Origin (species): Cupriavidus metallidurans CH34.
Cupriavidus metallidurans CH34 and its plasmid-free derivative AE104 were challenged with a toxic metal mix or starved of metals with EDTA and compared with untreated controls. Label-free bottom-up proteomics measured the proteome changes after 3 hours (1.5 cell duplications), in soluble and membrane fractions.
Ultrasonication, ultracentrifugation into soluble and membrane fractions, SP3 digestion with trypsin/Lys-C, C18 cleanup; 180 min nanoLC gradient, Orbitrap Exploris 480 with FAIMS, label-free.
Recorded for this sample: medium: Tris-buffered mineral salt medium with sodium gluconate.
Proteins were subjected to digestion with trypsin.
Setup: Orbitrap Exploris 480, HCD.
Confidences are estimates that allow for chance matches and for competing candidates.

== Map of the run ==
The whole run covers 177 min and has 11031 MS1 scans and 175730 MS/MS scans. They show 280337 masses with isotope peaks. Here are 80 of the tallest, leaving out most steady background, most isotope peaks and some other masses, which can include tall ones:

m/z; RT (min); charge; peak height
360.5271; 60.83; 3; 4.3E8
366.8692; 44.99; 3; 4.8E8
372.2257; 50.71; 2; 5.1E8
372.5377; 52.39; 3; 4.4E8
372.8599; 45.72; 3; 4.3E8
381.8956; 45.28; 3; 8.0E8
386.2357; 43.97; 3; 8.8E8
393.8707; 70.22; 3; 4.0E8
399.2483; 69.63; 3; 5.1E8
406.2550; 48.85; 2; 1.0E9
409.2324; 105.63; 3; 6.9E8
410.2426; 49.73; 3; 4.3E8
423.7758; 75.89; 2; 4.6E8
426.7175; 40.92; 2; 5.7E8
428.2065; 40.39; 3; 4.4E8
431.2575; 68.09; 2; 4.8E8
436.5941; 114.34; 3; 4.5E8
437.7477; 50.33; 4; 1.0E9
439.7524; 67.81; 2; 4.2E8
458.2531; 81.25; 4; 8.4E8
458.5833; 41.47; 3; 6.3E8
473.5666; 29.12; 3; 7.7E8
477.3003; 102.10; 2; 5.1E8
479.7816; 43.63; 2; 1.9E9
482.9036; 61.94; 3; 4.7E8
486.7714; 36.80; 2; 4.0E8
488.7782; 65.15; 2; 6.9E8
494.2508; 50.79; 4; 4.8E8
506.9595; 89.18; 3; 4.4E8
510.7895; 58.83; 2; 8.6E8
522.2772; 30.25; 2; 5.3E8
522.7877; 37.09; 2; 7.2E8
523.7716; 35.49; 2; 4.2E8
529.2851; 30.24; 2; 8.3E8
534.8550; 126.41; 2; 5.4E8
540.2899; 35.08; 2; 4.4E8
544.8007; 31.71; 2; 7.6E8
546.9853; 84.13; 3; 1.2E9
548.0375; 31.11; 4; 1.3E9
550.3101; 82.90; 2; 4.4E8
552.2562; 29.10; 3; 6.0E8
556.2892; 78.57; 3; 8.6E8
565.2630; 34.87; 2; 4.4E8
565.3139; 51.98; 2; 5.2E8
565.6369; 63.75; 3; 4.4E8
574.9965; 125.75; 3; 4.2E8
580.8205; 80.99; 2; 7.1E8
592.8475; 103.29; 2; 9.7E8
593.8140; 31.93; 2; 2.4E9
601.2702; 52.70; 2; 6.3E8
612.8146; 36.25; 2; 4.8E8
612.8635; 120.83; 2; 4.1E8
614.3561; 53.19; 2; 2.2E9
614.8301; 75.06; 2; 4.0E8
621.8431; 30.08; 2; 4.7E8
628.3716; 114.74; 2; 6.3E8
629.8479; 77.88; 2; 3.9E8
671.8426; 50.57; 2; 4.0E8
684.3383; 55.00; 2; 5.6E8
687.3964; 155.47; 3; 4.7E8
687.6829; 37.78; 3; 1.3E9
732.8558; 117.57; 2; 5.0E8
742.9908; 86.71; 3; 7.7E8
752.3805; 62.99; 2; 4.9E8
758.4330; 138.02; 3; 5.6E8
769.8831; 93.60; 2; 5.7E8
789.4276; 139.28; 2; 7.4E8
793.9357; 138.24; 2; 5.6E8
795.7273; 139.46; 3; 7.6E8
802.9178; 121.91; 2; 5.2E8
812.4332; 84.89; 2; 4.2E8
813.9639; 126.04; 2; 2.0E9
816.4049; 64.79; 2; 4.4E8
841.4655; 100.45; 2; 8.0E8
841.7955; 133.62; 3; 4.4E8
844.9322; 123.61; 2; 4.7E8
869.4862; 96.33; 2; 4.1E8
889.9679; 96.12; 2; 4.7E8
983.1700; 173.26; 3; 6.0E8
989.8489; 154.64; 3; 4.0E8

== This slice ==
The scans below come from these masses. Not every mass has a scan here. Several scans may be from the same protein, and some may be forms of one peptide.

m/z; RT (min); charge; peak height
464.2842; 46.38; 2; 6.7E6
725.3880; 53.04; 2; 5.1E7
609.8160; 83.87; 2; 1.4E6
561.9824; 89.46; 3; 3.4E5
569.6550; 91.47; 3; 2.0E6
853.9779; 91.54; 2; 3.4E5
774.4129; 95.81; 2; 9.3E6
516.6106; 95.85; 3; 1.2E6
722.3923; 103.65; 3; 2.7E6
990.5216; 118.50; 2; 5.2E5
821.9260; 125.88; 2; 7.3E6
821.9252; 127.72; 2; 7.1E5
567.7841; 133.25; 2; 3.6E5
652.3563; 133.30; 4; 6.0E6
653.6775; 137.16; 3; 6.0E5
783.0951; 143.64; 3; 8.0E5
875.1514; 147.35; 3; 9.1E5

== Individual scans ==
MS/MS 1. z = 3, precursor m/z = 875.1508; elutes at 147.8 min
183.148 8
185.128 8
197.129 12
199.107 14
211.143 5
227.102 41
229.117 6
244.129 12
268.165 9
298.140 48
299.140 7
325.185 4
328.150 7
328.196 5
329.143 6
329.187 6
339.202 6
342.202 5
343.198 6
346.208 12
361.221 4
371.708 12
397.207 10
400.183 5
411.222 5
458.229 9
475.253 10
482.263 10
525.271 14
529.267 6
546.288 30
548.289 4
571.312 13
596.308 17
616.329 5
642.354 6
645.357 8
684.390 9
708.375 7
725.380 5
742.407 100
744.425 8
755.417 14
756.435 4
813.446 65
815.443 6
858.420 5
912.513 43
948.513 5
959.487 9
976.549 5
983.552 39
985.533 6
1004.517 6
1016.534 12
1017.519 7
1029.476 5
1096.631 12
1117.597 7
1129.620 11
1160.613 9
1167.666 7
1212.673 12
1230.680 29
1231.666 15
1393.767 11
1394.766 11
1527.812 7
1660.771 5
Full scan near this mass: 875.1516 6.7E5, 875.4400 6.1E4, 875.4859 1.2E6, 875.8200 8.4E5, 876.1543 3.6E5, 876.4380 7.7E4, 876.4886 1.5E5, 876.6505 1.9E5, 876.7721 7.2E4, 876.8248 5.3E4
Top hit: DKVDILAGFGLTPEALAVAPVAEQAK (prob. 99%)
Fragment matches:
* 185.128 = int. LA
* 197.129 = int. PV
* 199.107 = int. TP
* 227.102 = b2-NH3
* 229.117 = int. DI
* 244.129 = b2
* 268.165 = int. VAP
* 298.140 = int. PEA
* 325.185 = b3-H2O
* 328.150 = int. TPE
* 328.196 = y3-H2O
* 329.143 = int. AEQ
* 329.187 = y3-NH3
* 339.202 = int. AVAP
* 342.202 = int. DIL
* 343.198 = b3
* 346.208 = y3
* 371.708 = y7++
* 397.207 = int. PVAE
* 400.183 = int. AEQA
* 411.222 = int. PEAL
* 458.229 = b4
* 475.253 = y4
* 482.263 = int. PEALA
* 529.267 = y5-NH3
* 546.288 = y5
* 571.312 = b5
* 596.308 = int. PVAEQA
* 645.357 = y6
* 684.390 = b6
* 725.380 = y7-NH3
* 742.407 = y7
* 755.417 = b7
* 813.446 = y8
* 912.513 = y9
* 983.552 = y10
* 1016.534 = b10
* 1096.631 = y11
* 1129.620 = b11
* 1167.666 = y12
* 1212.673 = b12-H2O
* 1230.680 = b12
* 1393.767 = y14
* 1394.766 = y14 13C
* 1527.812 = b15

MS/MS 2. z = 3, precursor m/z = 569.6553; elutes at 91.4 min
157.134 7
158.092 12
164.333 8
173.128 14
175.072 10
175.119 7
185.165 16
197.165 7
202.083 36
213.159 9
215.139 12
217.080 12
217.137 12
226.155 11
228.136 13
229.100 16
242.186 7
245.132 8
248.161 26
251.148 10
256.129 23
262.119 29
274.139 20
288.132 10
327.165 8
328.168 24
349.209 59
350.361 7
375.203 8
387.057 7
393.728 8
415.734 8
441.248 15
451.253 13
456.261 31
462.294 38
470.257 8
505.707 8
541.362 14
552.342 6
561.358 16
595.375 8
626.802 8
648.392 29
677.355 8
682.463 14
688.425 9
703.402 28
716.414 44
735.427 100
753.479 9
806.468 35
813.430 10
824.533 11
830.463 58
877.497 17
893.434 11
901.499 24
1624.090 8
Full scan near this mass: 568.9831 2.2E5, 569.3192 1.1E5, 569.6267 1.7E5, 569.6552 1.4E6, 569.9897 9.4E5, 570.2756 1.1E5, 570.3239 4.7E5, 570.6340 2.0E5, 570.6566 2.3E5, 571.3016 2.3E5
Top hit: KPMVIFNAASSVITTK (prob. 99%)
Fragment matches:
* 175.072 = int. SS
* 185.165 = int. VI-CO
* 213.159 = int. VI
* 215.139 = int. IT
* 226.155 = b2
* 229.100 = int. PM
* 248.161 = y2
* 256.129 = int. SSV-H2O
* 262.119 = int. FN
* 274.139 = int. SSV
* 328.168 = int. PMV
* 349.209 = y3
* 375.203 = int. IFN
* 415.734 = b7++
* 451.253 = b8++
* 456.261 = b4
* 462.294 = y4
* 561.358 = y5
* 648.392 = y6
* 688.425 = a6
* 716.414 = b6
* 735.427 = y7
* 806.468 = y8
* 813.430 = b7-NH3
* 830.463 = b7
* 877.497 = y9
* 901.499 = b8

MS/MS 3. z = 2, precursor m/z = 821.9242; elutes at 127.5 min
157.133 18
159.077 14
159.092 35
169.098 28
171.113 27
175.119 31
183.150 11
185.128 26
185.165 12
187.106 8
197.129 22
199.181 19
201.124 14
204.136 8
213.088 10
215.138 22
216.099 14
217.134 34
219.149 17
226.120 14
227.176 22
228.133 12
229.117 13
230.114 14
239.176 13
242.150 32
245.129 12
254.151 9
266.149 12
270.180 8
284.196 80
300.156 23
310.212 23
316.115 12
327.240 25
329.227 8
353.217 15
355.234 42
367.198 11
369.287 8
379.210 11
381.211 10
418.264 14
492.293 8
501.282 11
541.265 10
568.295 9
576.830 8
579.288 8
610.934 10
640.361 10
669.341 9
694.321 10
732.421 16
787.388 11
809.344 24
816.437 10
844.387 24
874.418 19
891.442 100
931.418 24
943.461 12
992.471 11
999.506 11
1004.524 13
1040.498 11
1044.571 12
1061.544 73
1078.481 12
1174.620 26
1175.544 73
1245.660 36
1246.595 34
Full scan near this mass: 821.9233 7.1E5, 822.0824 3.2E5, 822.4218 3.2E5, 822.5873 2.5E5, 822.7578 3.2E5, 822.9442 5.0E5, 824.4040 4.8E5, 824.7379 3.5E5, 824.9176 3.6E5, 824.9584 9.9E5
Top hit: IGLIAPFSGSFADYGK (prob. 99%)
Fragment matches:
* 171.113 = b2
* 187.106 = y2-NH3
* 204.136 = y2
* 284.196 = b3
* 355.234 = int. GLIA
* 367.198 = y3
* 844.387 = y8
* 931.418 = y9
* 1078.481 = y10
* 1175.544 = y11
* 1246.595 = y12
Likely interfering peptide: ELGVALGLPPEMVYR/2 at m/z 822.44, with y1 175.119, b3 300.156, y4 568.295, y7 891.442, y8 1004.524, y9 1061.544

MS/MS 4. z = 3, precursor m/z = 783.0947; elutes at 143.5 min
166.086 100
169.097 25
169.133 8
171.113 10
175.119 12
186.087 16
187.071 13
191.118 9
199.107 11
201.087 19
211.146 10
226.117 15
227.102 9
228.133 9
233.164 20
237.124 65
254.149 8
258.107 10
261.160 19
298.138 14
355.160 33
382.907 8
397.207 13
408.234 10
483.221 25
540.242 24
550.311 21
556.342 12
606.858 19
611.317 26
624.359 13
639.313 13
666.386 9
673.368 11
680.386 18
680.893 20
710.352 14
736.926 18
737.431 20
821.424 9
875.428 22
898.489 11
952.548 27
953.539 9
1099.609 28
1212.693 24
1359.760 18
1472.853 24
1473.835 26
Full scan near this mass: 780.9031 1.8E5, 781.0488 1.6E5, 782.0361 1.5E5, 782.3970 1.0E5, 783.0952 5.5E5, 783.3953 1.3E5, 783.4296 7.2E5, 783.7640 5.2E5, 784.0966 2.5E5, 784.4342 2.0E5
Top hit: IKDAKPEAVFLFLPAGEQGVAF (prob. 90%)
Fragment matches:
* 166.086 = y1
* 169.097 = int. PA
* 171.113 = int. AV
* 186.087 = int. QG
* 187.071 = int. DA
* 199.107 = int. PE-CO
* 201.087 = int. EA
* 211.146 = int. LP
* 226.117 = int. PAG
* 227.102 = int. PE
* 228.133 = int. GVA
* 233.164 = int. FL-CO
* 237.124 = y2
* 258.107 = int. EQ
* 261.160 = int. FL
* 298.138 = int. PEA
* 355.160 = int. PAGE
* 397.207 = int. PEAV
* 483.221 = int. PAGEQ
* 540.242 = int. PAGEQG
* 550.311 = b10++
* 556.342 = b5
* 606.858 = b11++
* 680.386 = b12++
* 680.893 = b12++ 13C
* 736.926 = b13++
* 737.431 = b13++ 13C
* 875.428 = y9
* 952.548 = b9
* 1099.609 = b10
* 1212.693 = b11
* 1359.760 = b12
* 1472.853 = b13

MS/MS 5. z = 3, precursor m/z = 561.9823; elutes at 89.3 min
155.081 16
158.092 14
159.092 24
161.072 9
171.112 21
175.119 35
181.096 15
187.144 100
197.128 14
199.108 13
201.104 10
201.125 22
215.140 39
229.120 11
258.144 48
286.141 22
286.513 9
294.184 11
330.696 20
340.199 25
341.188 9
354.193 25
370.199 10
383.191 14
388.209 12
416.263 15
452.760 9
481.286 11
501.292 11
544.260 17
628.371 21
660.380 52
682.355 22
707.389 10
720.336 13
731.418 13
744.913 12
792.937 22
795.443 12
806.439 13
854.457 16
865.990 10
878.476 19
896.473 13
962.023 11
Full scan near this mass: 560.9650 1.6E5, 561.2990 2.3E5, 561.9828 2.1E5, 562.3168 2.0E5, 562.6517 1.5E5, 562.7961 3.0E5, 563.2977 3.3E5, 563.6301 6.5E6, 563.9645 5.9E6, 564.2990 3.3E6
Top hit: VPLRNPEFAPFIQR (prob. 99%)
Fragment matches:
* 158.092 = y1-NH3
* 175.119 = y1
* 197.128 = b2
* 330.696 = y5++
* 416.263 = y3
* 481.286 = int. PLRN
* 660.380 = y5
* 731.418 = y6
* 792.937 = y13++
* 806.439 = b7
* 878.476 = y7

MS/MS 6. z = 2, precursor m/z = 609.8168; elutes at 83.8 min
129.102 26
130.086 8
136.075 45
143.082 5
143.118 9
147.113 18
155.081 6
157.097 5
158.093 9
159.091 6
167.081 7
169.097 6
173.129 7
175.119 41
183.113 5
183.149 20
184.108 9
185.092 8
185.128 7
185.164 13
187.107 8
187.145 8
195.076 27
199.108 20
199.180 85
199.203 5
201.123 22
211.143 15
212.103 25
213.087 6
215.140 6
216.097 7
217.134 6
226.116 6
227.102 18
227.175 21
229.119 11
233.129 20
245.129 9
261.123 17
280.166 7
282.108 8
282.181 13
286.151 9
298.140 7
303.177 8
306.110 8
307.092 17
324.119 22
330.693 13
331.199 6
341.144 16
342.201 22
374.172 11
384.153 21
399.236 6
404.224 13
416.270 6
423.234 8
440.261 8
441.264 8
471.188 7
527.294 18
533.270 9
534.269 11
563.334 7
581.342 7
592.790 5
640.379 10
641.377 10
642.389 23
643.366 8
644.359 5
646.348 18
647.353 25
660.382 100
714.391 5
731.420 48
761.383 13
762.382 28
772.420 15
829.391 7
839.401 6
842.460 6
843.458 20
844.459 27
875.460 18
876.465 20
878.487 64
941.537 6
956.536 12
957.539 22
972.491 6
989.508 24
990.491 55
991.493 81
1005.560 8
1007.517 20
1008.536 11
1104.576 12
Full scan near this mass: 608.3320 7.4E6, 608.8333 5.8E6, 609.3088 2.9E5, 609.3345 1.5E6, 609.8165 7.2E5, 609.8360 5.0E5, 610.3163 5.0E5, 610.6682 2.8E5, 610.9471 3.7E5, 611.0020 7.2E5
Relative to scan 5, the neutral mass is about 465.31 Da lighter. Shared peaks include scan 5's y1, y5, y5++, y6 and y7.
Top hit: NPEFAPFIQR (prob. 99%)
Fragment matches:
* 158.093 = y1-NH3
* 175.119 = y1
* 184.108 = a2
* 195.076 = b2-NH3
* 212.103 = b2
* 286.151 = y2-NH3
* 303.177 = y2
* 324.119 = b3-NH3
* 330.693 = y5++
* 341.144 = b3
* 374.172 = int. PEF
* 399.236 = y3-NH3
* 471.188 = b4-NH3
* 563.334 = y4
* 643.366 = y5-NH3
* 660.382 = y5
* 714.391 = y6-NH3
* 731.420 = y6
* 878.487 = y7
* 989.508 = y8-H2O
* 990.491 = y8-NH3
* 1007.517 = y8
* 1104.576 = y9
Likely interfering peptide: LIDIDIETAGR/2 at m/z 608.33, with b2 227.175, b3 342.201, y4 404.224, y5 533.270, y6 646.348

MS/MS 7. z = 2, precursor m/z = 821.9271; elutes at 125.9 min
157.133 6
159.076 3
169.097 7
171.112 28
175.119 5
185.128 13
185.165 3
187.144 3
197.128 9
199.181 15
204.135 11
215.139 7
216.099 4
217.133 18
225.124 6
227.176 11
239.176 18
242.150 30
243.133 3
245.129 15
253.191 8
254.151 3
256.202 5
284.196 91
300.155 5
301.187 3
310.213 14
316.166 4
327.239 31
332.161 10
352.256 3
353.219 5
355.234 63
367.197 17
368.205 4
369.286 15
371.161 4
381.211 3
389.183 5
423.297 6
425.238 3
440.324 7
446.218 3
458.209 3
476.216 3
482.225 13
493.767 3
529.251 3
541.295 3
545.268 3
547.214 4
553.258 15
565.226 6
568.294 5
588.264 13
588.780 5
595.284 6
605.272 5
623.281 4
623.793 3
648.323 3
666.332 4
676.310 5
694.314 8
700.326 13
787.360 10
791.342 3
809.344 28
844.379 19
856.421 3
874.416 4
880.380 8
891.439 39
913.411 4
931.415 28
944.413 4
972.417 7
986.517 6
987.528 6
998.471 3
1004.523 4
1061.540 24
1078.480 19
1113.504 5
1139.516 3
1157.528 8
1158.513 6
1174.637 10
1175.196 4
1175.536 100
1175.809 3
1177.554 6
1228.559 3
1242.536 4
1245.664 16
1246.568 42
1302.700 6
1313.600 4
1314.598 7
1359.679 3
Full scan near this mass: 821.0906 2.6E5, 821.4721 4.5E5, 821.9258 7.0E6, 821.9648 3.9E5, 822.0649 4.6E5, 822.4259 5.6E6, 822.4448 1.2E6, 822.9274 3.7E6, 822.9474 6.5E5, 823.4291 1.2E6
The same precursor as scan 3, but 2 min earlier. Shared peaks include scan 3's b3, y2, y3, y8, y9, y10, y11 and y12.
Top hit: IGLIAPFSGSFADYGK (prob. 99%)
Fragment matches:
* 157.133 = int. IA-CO
* 169.097 = int. AP
* 171.112 = b2
* 185.128 = int. IA
* 199.181 = int. LI-CO
* 204.135 = y2
* 217.133 = int. PF-CO
* 227.176 = int. LI
* 245.129 = int. PF
* 256.202 = a3
* 284.196 = b3
* 316.166 = int. APF
* 332.161 = int. PFS
* 355.234 = int. GLIA
* 367.197 = y3
* 389.183 = int. PFSG
* 476.216 = int. PFSGS
* 482.225 = y4
* 553.258 = y5
* 588.264 = y11++
* 623.281 = int. PFSGSF
* 623.793 = y12++
* 700.326 = y6
* 787.360 = y7
* 844.379 = y8
* 913.411 = y9-H2O
* 931.415 = y9
* 1078.480 = y10
* 1157.528 = y11-H2O
* 1158.513 = y11-NH3
* 1175.536 = y11
* 1228.559 = y12-H2O
* 1246.568 = y12
* 1359.679 = y13
Likely interfering peptide: ELGVALGLPPEMVYR/2 at m/z 822.44, with y1 175.119, b2 243.133, b3 300.155, y4 568.294, y7 891.439, y8 1004.523, y9 1061.540, y11 1245.664

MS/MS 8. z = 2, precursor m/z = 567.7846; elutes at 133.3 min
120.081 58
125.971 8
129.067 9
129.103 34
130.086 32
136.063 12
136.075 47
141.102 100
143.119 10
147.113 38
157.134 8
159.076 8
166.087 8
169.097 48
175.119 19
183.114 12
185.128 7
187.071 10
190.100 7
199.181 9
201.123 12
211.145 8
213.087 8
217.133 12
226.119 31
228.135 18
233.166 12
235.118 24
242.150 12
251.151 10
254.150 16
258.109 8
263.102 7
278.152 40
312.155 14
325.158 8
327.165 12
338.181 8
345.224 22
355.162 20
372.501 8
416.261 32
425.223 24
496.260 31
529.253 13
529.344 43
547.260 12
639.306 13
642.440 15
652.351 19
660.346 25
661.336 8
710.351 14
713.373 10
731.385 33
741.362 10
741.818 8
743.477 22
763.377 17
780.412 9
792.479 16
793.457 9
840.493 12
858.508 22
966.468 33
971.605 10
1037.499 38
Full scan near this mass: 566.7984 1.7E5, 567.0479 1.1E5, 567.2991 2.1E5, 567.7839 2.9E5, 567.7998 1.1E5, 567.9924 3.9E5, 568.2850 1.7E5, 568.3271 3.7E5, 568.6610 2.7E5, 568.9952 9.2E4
Top hit: PAGEQGVAFMK (prob. 99%)
Fragment matches:
* 120.081 = Imm-F
* 129.067 = int. AG
* 129.103 = y1-H2O
* 130.086 = y1-NH3
* 141.102 = a2
* 147.113 = y1
* 159.076 = int. GE-CO
* 169.097 = b2
* 187.071 = int. GE
* 226.119 = b3
* 228.135 = int. GVA
* 258.109 = int. EQ
* 278.152 = y2
* 327.165 = a4
* 355.162 = b4
* 425.223 = y3
* 496.260 = y4
* 639.306 = b7
* 652.351 = y6
* 710.351 = b8
* 763.377 = y7-NH3
* 780.412 = y7
* 966.468 = y9
* 1037.499 = y10

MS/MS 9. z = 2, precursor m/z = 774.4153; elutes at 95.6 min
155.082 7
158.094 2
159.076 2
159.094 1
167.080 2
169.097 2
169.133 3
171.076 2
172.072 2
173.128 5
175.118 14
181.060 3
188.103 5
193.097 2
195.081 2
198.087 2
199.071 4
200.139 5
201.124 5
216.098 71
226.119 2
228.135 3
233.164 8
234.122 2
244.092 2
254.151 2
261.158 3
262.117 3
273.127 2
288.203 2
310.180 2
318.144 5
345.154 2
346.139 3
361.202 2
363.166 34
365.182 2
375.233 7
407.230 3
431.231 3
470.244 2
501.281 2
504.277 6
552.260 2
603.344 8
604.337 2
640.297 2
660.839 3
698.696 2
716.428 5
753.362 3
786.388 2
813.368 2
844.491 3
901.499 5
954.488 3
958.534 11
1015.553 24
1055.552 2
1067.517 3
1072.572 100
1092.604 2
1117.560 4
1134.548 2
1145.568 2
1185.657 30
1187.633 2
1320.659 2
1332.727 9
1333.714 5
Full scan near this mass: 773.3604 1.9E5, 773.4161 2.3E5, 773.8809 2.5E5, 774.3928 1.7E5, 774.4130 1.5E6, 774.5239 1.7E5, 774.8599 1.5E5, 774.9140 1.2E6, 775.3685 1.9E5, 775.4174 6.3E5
Top hit: TNFLGGGGQIVESIR (prob. 99%)
Fragment matches:
* 158.094 = y1-NH3
* 172.072 = int. GGG
* 173.128 = int. SI-CO
* 175.118 = y1
* 188.103 = a2
* 198.087 = b2-H2O
* 199.071 = b2-NH3
* 201.124 = int. SI
* 216.098 = b2
* 228.135 = int. LGG
* 233.164 = int. FL-CO
* 234.122 = int. NF-CO
* 261.158 = int. FL
* 262.117 = int. NF
* 288.203 = y2
* 345.154 = b3-H2O
* 346.139 = b3-NH3
* 363.166 = b3
* 375.233 = y3
* 504.277 = y4
* 603.344 = y5
* 716.428 = y6
* 844.491 = y7
* 901.499 = y8
* 958.534 = y9
* 1015.553 = y10
* 1055.552 = y11-NH3
* 1072.572 = y11
* 1185.657 = y12
* 1332.727 = y13

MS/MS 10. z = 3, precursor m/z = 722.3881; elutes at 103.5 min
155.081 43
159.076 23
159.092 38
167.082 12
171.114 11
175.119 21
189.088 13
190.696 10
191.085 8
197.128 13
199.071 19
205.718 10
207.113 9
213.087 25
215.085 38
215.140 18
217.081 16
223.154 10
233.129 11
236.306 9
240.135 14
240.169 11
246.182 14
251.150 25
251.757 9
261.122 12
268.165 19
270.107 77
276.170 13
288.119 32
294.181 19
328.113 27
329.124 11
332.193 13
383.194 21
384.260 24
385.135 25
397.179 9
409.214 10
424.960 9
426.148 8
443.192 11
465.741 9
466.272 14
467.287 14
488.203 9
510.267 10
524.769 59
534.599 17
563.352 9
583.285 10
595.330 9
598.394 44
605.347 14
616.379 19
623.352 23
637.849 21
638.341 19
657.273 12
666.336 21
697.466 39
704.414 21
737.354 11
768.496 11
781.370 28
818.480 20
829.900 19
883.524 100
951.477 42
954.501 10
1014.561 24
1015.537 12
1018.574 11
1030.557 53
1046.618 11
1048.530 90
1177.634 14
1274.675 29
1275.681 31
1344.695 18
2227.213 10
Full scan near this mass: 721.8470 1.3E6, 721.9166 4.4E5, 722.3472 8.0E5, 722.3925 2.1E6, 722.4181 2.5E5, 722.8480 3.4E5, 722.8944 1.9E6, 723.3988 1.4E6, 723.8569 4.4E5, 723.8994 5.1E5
Top hit: K(+57.02)VVTLVADYAPGIDAETAFK (prob. 55%) or (+57.02)-KVVTLVADYAPGIDAETAFK (prob. 20%)
Localization is not certain.
Fragment matches (top candidate):
* 268.165 = b2-NH3
* 276.170 = y2-H2O
* 294.181 = y2
* 383.194 = int. PGID
* 384.260 = b3
* 524.769 = y10++
* 598.394 = b5
* 697.466 = b6
* 768.496 = b7
* 781.370 = y7
* 883.524 = b8
* 951.477 = y9
* 1048.530 = y10

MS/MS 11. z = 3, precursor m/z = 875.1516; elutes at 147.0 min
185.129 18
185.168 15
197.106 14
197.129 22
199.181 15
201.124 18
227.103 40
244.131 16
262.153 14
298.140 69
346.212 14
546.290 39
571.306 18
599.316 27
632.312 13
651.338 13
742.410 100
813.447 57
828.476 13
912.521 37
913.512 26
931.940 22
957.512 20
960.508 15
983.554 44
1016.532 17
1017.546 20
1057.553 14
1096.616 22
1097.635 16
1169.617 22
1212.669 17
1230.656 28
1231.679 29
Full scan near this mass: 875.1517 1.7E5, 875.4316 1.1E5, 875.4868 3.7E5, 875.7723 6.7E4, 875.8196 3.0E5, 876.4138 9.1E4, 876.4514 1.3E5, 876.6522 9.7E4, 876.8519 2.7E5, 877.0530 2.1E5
The same precursor as scan 1. Recurring here: that scan's b12, y3, y5, y7, y8, y9, y10 and y11.
Top hit: DKVDILAGFGLTPEALAVAPVAEQAK (prob. 90%)
Fragment matches:
* 185.129 = int. LA
* 197.129 = int. PV
* 201.124 = y2-NH3
* 227.103 = b2-NH3
* 244.131 = b2
* 298.140 = int. PEA
* 346.212 = y3
* 546.290 = y5
* 571.306 = b5
* 742.410 = y7
* 813.447 = y8
* 912.521 = y9
* 983.554 = y10
* 1016.532 = b10
* 1096.616 = y11
* 1212.669 = b12-H2O
* 1230.656 = b12

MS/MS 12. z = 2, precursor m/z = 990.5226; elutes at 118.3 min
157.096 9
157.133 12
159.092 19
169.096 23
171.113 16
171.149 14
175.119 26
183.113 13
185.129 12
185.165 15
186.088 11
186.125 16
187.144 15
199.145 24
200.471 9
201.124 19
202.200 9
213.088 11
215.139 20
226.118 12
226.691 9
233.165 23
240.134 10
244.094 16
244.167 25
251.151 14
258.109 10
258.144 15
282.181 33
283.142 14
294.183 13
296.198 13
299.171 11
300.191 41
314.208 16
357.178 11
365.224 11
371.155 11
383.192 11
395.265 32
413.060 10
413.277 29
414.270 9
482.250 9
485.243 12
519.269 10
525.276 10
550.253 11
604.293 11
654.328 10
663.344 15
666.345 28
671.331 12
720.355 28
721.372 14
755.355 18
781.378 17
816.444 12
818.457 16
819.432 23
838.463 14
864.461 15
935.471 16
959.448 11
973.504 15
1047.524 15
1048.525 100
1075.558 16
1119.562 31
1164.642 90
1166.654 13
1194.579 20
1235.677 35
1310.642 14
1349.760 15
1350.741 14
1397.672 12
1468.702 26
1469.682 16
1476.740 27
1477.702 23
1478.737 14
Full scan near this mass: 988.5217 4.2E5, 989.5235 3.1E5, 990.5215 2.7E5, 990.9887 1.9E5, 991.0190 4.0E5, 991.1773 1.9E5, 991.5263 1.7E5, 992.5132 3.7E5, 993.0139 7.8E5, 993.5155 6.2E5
Top hit: VVTLVADYAPGIDAETAFK (prob. 99%)
Fragment matches:
* 171.149 = a2
* 199.145 = b2
* 226.118 = int. APG
* 282.181 = b3-H2O
* 294.183 = y2
* 296.198 = int. VTL-H2O
* 300.191 = b3
* 314.208 = int. VTL
* 357.178 = int. GIDA
* 365.224 = y3
* 383.192 = int. PGID
* 395.265 = b4-H2O
* 413.277 = b4
* 666.345 = y6
* 781.378 = y7
* 1048.525 = y10
* 1119.562 = y11
* 1397.672 = y13
* 1468.702 = y14

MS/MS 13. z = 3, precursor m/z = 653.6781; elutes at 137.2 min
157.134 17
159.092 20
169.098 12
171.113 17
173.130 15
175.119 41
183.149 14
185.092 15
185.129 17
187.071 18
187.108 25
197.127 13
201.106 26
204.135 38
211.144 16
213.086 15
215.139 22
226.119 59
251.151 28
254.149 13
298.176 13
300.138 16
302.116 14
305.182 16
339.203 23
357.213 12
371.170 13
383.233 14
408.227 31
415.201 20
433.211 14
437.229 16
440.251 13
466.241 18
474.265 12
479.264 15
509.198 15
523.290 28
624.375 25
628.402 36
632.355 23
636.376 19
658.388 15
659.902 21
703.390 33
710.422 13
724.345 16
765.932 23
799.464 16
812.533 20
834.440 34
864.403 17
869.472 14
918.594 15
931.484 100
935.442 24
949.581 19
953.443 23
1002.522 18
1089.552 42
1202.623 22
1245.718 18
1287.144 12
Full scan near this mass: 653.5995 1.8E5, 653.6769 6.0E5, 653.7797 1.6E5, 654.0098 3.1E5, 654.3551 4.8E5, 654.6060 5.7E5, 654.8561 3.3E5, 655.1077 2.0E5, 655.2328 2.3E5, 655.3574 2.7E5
Top hit: VSMTLPQISAPMATWAVR (prob. 99%)
Fragment matches:
* 159.092 = Imm-W
* 169.098 = b2-H2O
* 175.119 = y1
* 187.108 = b2
* 300.138 = b3-H2O
* 339.203 = int. LPQ
* 433.211 = int. SMTL
* 440.251 = int. TLPQ
* 466.241 = y8++
* 632.355 = y5
* 703.390 = y6
* 931.484 = y8
* 1002.522 = y9
* 1089.552 = y10
Likely interfering peptide: IHWSAEGTALETAGGIAHALPLLTGK/4 at m/z 654.36, with y2 204.135, b2 251.151, y3 305.182, b3 437.229, y6 628.402, b6 724.345, y9 949.581, b9 953.443

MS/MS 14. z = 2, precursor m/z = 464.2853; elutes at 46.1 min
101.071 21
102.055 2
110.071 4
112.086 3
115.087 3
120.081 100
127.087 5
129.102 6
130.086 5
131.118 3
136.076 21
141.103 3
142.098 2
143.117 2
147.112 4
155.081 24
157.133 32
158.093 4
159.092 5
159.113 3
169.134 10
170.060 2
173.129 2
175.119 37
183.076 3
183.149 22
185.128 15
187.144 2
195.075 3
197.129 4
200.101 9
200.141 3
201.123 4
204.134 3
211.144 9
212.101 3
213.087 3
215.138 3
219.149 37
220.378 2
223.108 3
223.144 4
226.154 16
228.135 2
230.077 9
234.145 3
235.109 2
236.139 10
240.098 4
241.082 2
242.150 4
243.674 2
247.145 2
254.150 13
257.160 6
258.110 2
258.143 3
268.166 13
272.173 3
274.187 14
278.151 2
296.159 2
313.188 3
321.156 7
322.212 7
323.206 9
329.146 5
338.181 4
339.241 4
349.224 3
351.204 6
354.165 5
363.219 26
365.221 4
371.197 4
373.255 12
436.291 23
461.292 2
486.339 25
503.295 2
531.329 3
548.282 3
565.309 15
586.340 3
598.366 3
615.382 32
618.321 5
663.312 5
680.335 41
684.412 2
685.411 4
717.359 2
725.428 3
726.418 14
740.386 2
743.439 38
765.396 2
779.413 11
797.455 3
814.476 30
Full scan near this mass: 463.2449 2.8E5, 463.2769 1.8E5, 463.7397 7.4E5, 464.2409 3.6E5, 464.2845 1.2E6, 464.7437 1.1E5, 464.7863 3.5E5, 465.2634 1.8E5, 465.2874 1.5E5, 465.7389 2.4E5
Top hit: LAQELVVR (prob. 99%)
Fragment matches:
* 101.071 = Imm-Q
* 102.055 = Imm-E
* 112.086 = Imm-R-NH3
* 157.133 = a2
* 158.093 = y1-NH3
* 175.119 = y1
* 185.128 = b2
* 243.674 = y4++
* 257.160 = y2-NH3
* 274.187 = y2
* 296.159 = b3-NH3
* 313.188 = b3
* 329.146 = int. AQE
* 363.219 = y6-H2O++
* 373.255 = y3
* 486.339 = y4
* 615.382 = y5
* 725.428 = y6-H2O
* 726.418 = y6-NH3
* 743.439 = y6
* 797.455 = y7-NH3
* 814.476 = y7

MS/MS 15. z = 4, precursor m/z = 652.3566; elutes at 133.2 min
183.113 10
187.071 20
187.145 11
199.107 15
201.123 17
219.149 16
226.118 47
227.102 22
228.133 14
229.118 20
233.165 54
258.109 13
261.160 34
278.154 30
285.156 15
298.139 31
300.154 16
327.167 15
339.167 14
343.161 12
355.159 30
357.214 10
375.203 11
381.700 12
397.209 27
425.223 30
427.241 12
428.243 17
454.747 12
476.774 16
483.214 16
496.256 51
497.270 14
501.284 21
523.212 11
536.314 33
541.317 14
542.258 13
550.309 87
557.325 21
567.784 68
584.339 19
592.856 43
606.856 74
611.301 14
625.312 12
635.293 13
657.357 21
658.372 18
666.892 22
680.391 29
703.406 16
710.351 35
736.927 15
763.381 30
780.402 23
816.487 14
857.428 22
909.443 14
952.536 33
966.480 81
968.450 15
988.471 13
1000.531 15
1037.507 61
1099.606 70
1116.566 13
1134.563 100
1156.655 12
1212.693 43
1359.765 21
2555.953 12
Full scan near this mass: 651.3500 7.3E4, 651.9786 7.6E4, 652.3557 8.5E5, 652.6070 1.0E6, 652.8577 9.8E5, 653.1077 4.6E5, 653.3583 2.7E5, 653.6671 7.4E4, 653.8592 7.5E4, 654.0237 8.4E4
Compared with scan 4, the neutral mass is about 259.14 Da heavier. Recurring here: that scan's b9, b10, b10++, b11, b11++, b12, b12++ and b13++. Moved by the same mass: scan 4's y1 to 425.223 (y3 here), y2 to 496.256 (y4 here), y9 to 1134.563 (y11 here).
Top hit: IKDAKPEAVFLFLPAGEQGVAFMK (prob. 99%)
Fragment matches:
* 187.071 = int. DA
* 199.107 = int. PE-CO
* 226.118 = int. PAG
* 227.102 = int. PE
* 228.133 = int. GVA
* 233.165 = int. FL-CO
* 258.109 = int. EQ
* 261.160 = int. FL
* 278.154 = y2
* 285.156 = int. QGV
* 298.139 = int. PEA
* 300.154 = int. EAV
* 355.159 = int. PAGE
* 357.214 = b3
* 375.203 = int. GVAF
* 397.209 = int. PEAV
* 425.223 = y3
* 427.241 = b8++
* 428.243 = b4
* 476.774 = b9++
* 496.256 = y4
* 550.309 = b10++
* 567.784 = y11++
* 606.856 = b11++
* 657.357 = int. PEAVFL
* 680.391 = b12++
* 736.927 = b13++
* 763.381 = y7-NH3
* 780.402 = y7
* 909.443 = y8
* 952.536 = b9
* 966.480 = y9
* 1037.507 = y10
* 1099.606 = b10
* 1116.566 = y11-H2O
* 1134.563 = y11
* 1212.693 = b11
* 1359.765 = b12

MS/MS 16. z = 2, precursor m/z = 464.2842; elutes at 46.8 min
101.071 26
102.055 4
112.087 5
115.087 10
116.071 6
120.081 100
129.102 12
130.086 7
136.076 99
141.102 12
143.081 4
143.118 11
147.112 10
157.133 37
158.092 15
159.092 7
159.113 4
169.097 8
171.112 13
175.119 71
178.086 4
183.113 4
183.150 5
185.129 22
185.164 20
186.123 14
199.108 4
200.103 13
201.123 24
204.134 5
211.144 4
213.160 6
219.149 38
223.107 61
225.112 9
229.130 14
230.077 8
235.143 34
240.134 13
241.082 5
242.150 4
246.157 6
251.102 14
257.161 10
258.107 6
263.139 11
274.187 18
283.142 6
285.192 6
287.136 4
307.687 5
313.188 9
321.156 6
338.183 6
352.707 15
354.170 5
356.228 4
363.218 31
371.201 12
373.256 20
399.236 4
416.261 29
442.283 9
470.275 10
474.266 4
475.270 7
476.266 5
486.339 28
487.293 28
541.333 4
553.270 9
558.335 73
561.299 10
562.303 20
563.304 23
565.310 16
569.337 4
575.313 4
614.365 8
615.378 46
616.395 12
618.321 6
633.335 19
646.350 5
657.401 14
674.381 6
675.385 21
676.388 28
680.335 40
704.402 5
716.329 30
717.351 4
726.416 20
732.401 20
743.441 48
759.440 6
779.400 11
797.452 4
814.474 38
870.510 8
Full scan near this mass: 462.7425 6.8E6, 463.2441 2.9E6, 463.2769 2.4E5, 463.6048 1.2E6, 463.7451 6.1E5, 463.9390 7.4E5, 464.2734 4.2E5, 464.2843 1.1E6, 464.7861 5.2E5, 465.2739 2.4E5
The same precursor as scan 14. The peaks in common include that scan's b3, y1, y2, y3, y4, y5, y6 and y7.
Top hit: LAQELVVR (prob. 99%)
Fragment matches:
* 101.071 = Imm-Q
* 102.055 = Imm-E
* 112.087 = Imm-R-NH3
* 157.133 = a2
* 158.092 = y1-NH3
* 175.119 = y1
* 185.129 = b2
* 257.161 = y2-NH3
* 274.187 = y2
* 285.192 = a3
* 313.188 = b3
* 356.228 = y3-NH3
* 363.218 = y6-H2O++
* 373.256 = y3
* 486.339 = y4
* 615.378 = y5
* 726.416 = y6-NH3
* 743.441 = y6
* 797.452 = y7-NH3
* 814.474 = y7

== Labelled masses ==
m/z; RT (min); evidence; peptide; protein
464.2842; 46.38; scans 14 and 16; LAQELVVR; ABC transporter substrate binding protein (Q1LDY9)
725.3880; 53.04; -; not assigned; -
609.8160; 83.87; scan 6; NPEFAPFIQR; ABC transporter substrate binding protein (Q1LDY9)
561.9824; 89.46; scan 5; VPLRNPEFAPFIQR; ABC transporter substrate binding protein (Q1LDY9)
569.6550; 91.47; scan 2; KPMVIFNAASSVITTK; ABC transporter substrate binding protein (Q1LDY9)
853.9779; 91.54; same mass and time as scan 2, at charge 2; KPMVIFNAASSVITTK; ABC transporter substrate binding protein (Q1LDY9)
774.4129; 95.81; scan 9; TNFLGGGGQIVESIR; ABC transporter substrate binding protein (Q1LDY9)
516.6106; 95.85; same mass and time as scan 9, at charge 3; TNFLGGGGQIVESIR; ABC transporter substrate binding protein (Q1LDY9)
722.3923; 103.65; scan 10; K(+57.02)VVTLVADYAPGIDAETAFK (uncertain); ABC transporter substrate binding protein (Q1LDY9), if the peptide is right
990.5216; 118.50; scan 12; VVTLVADYAPGIDAETAFK; ABC transporter substrate binding protein (Q1LDY9)
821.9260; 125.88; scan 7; IGLIAPFSGSFADYGK; ABC transporter substrate binding protein (Q1LDY9)
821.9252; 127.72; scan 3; IGLIAPFSGSFADYGK; ABC transporter substrate binding protein (Q1LDY9)
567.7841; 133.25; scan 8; PAGEQGVAFMK; ABC transporter substrate binding protein (Q1LDY9)
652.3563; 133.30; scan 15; IKDAKPEAVFLFLPAGEQGVAFMK; ABC transporter substrate binding protein (Q1LDY9)
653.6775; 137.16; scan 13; VSMTLPQISAPMATWAVR; ABC transporter substrate binding protein (Q1LDY9)
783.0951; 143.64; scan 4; IKDAKPEAVFLFLPAGEQGVAF; ABC transporter substrate binding protein (Q1LDY9)
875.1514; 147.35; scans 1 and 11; DKVDILAGFGLTPEALAVAPVAEQAK; ABC transporter substrate binding protein (Q1LDY9)

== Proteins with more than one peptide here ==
- Scans 1, 2, 3, 4, 5, 6, 7, 8, 9, 11, 12, 13, 14, 15 and 16: 12 peptides of ABC transporter substrate binding protein (Rmet_4775, Q1LDY9). These scans cover residues 33-48, 88-137, 144-161 and 167-238 of its 393 residues. Scan 10 may belong here too.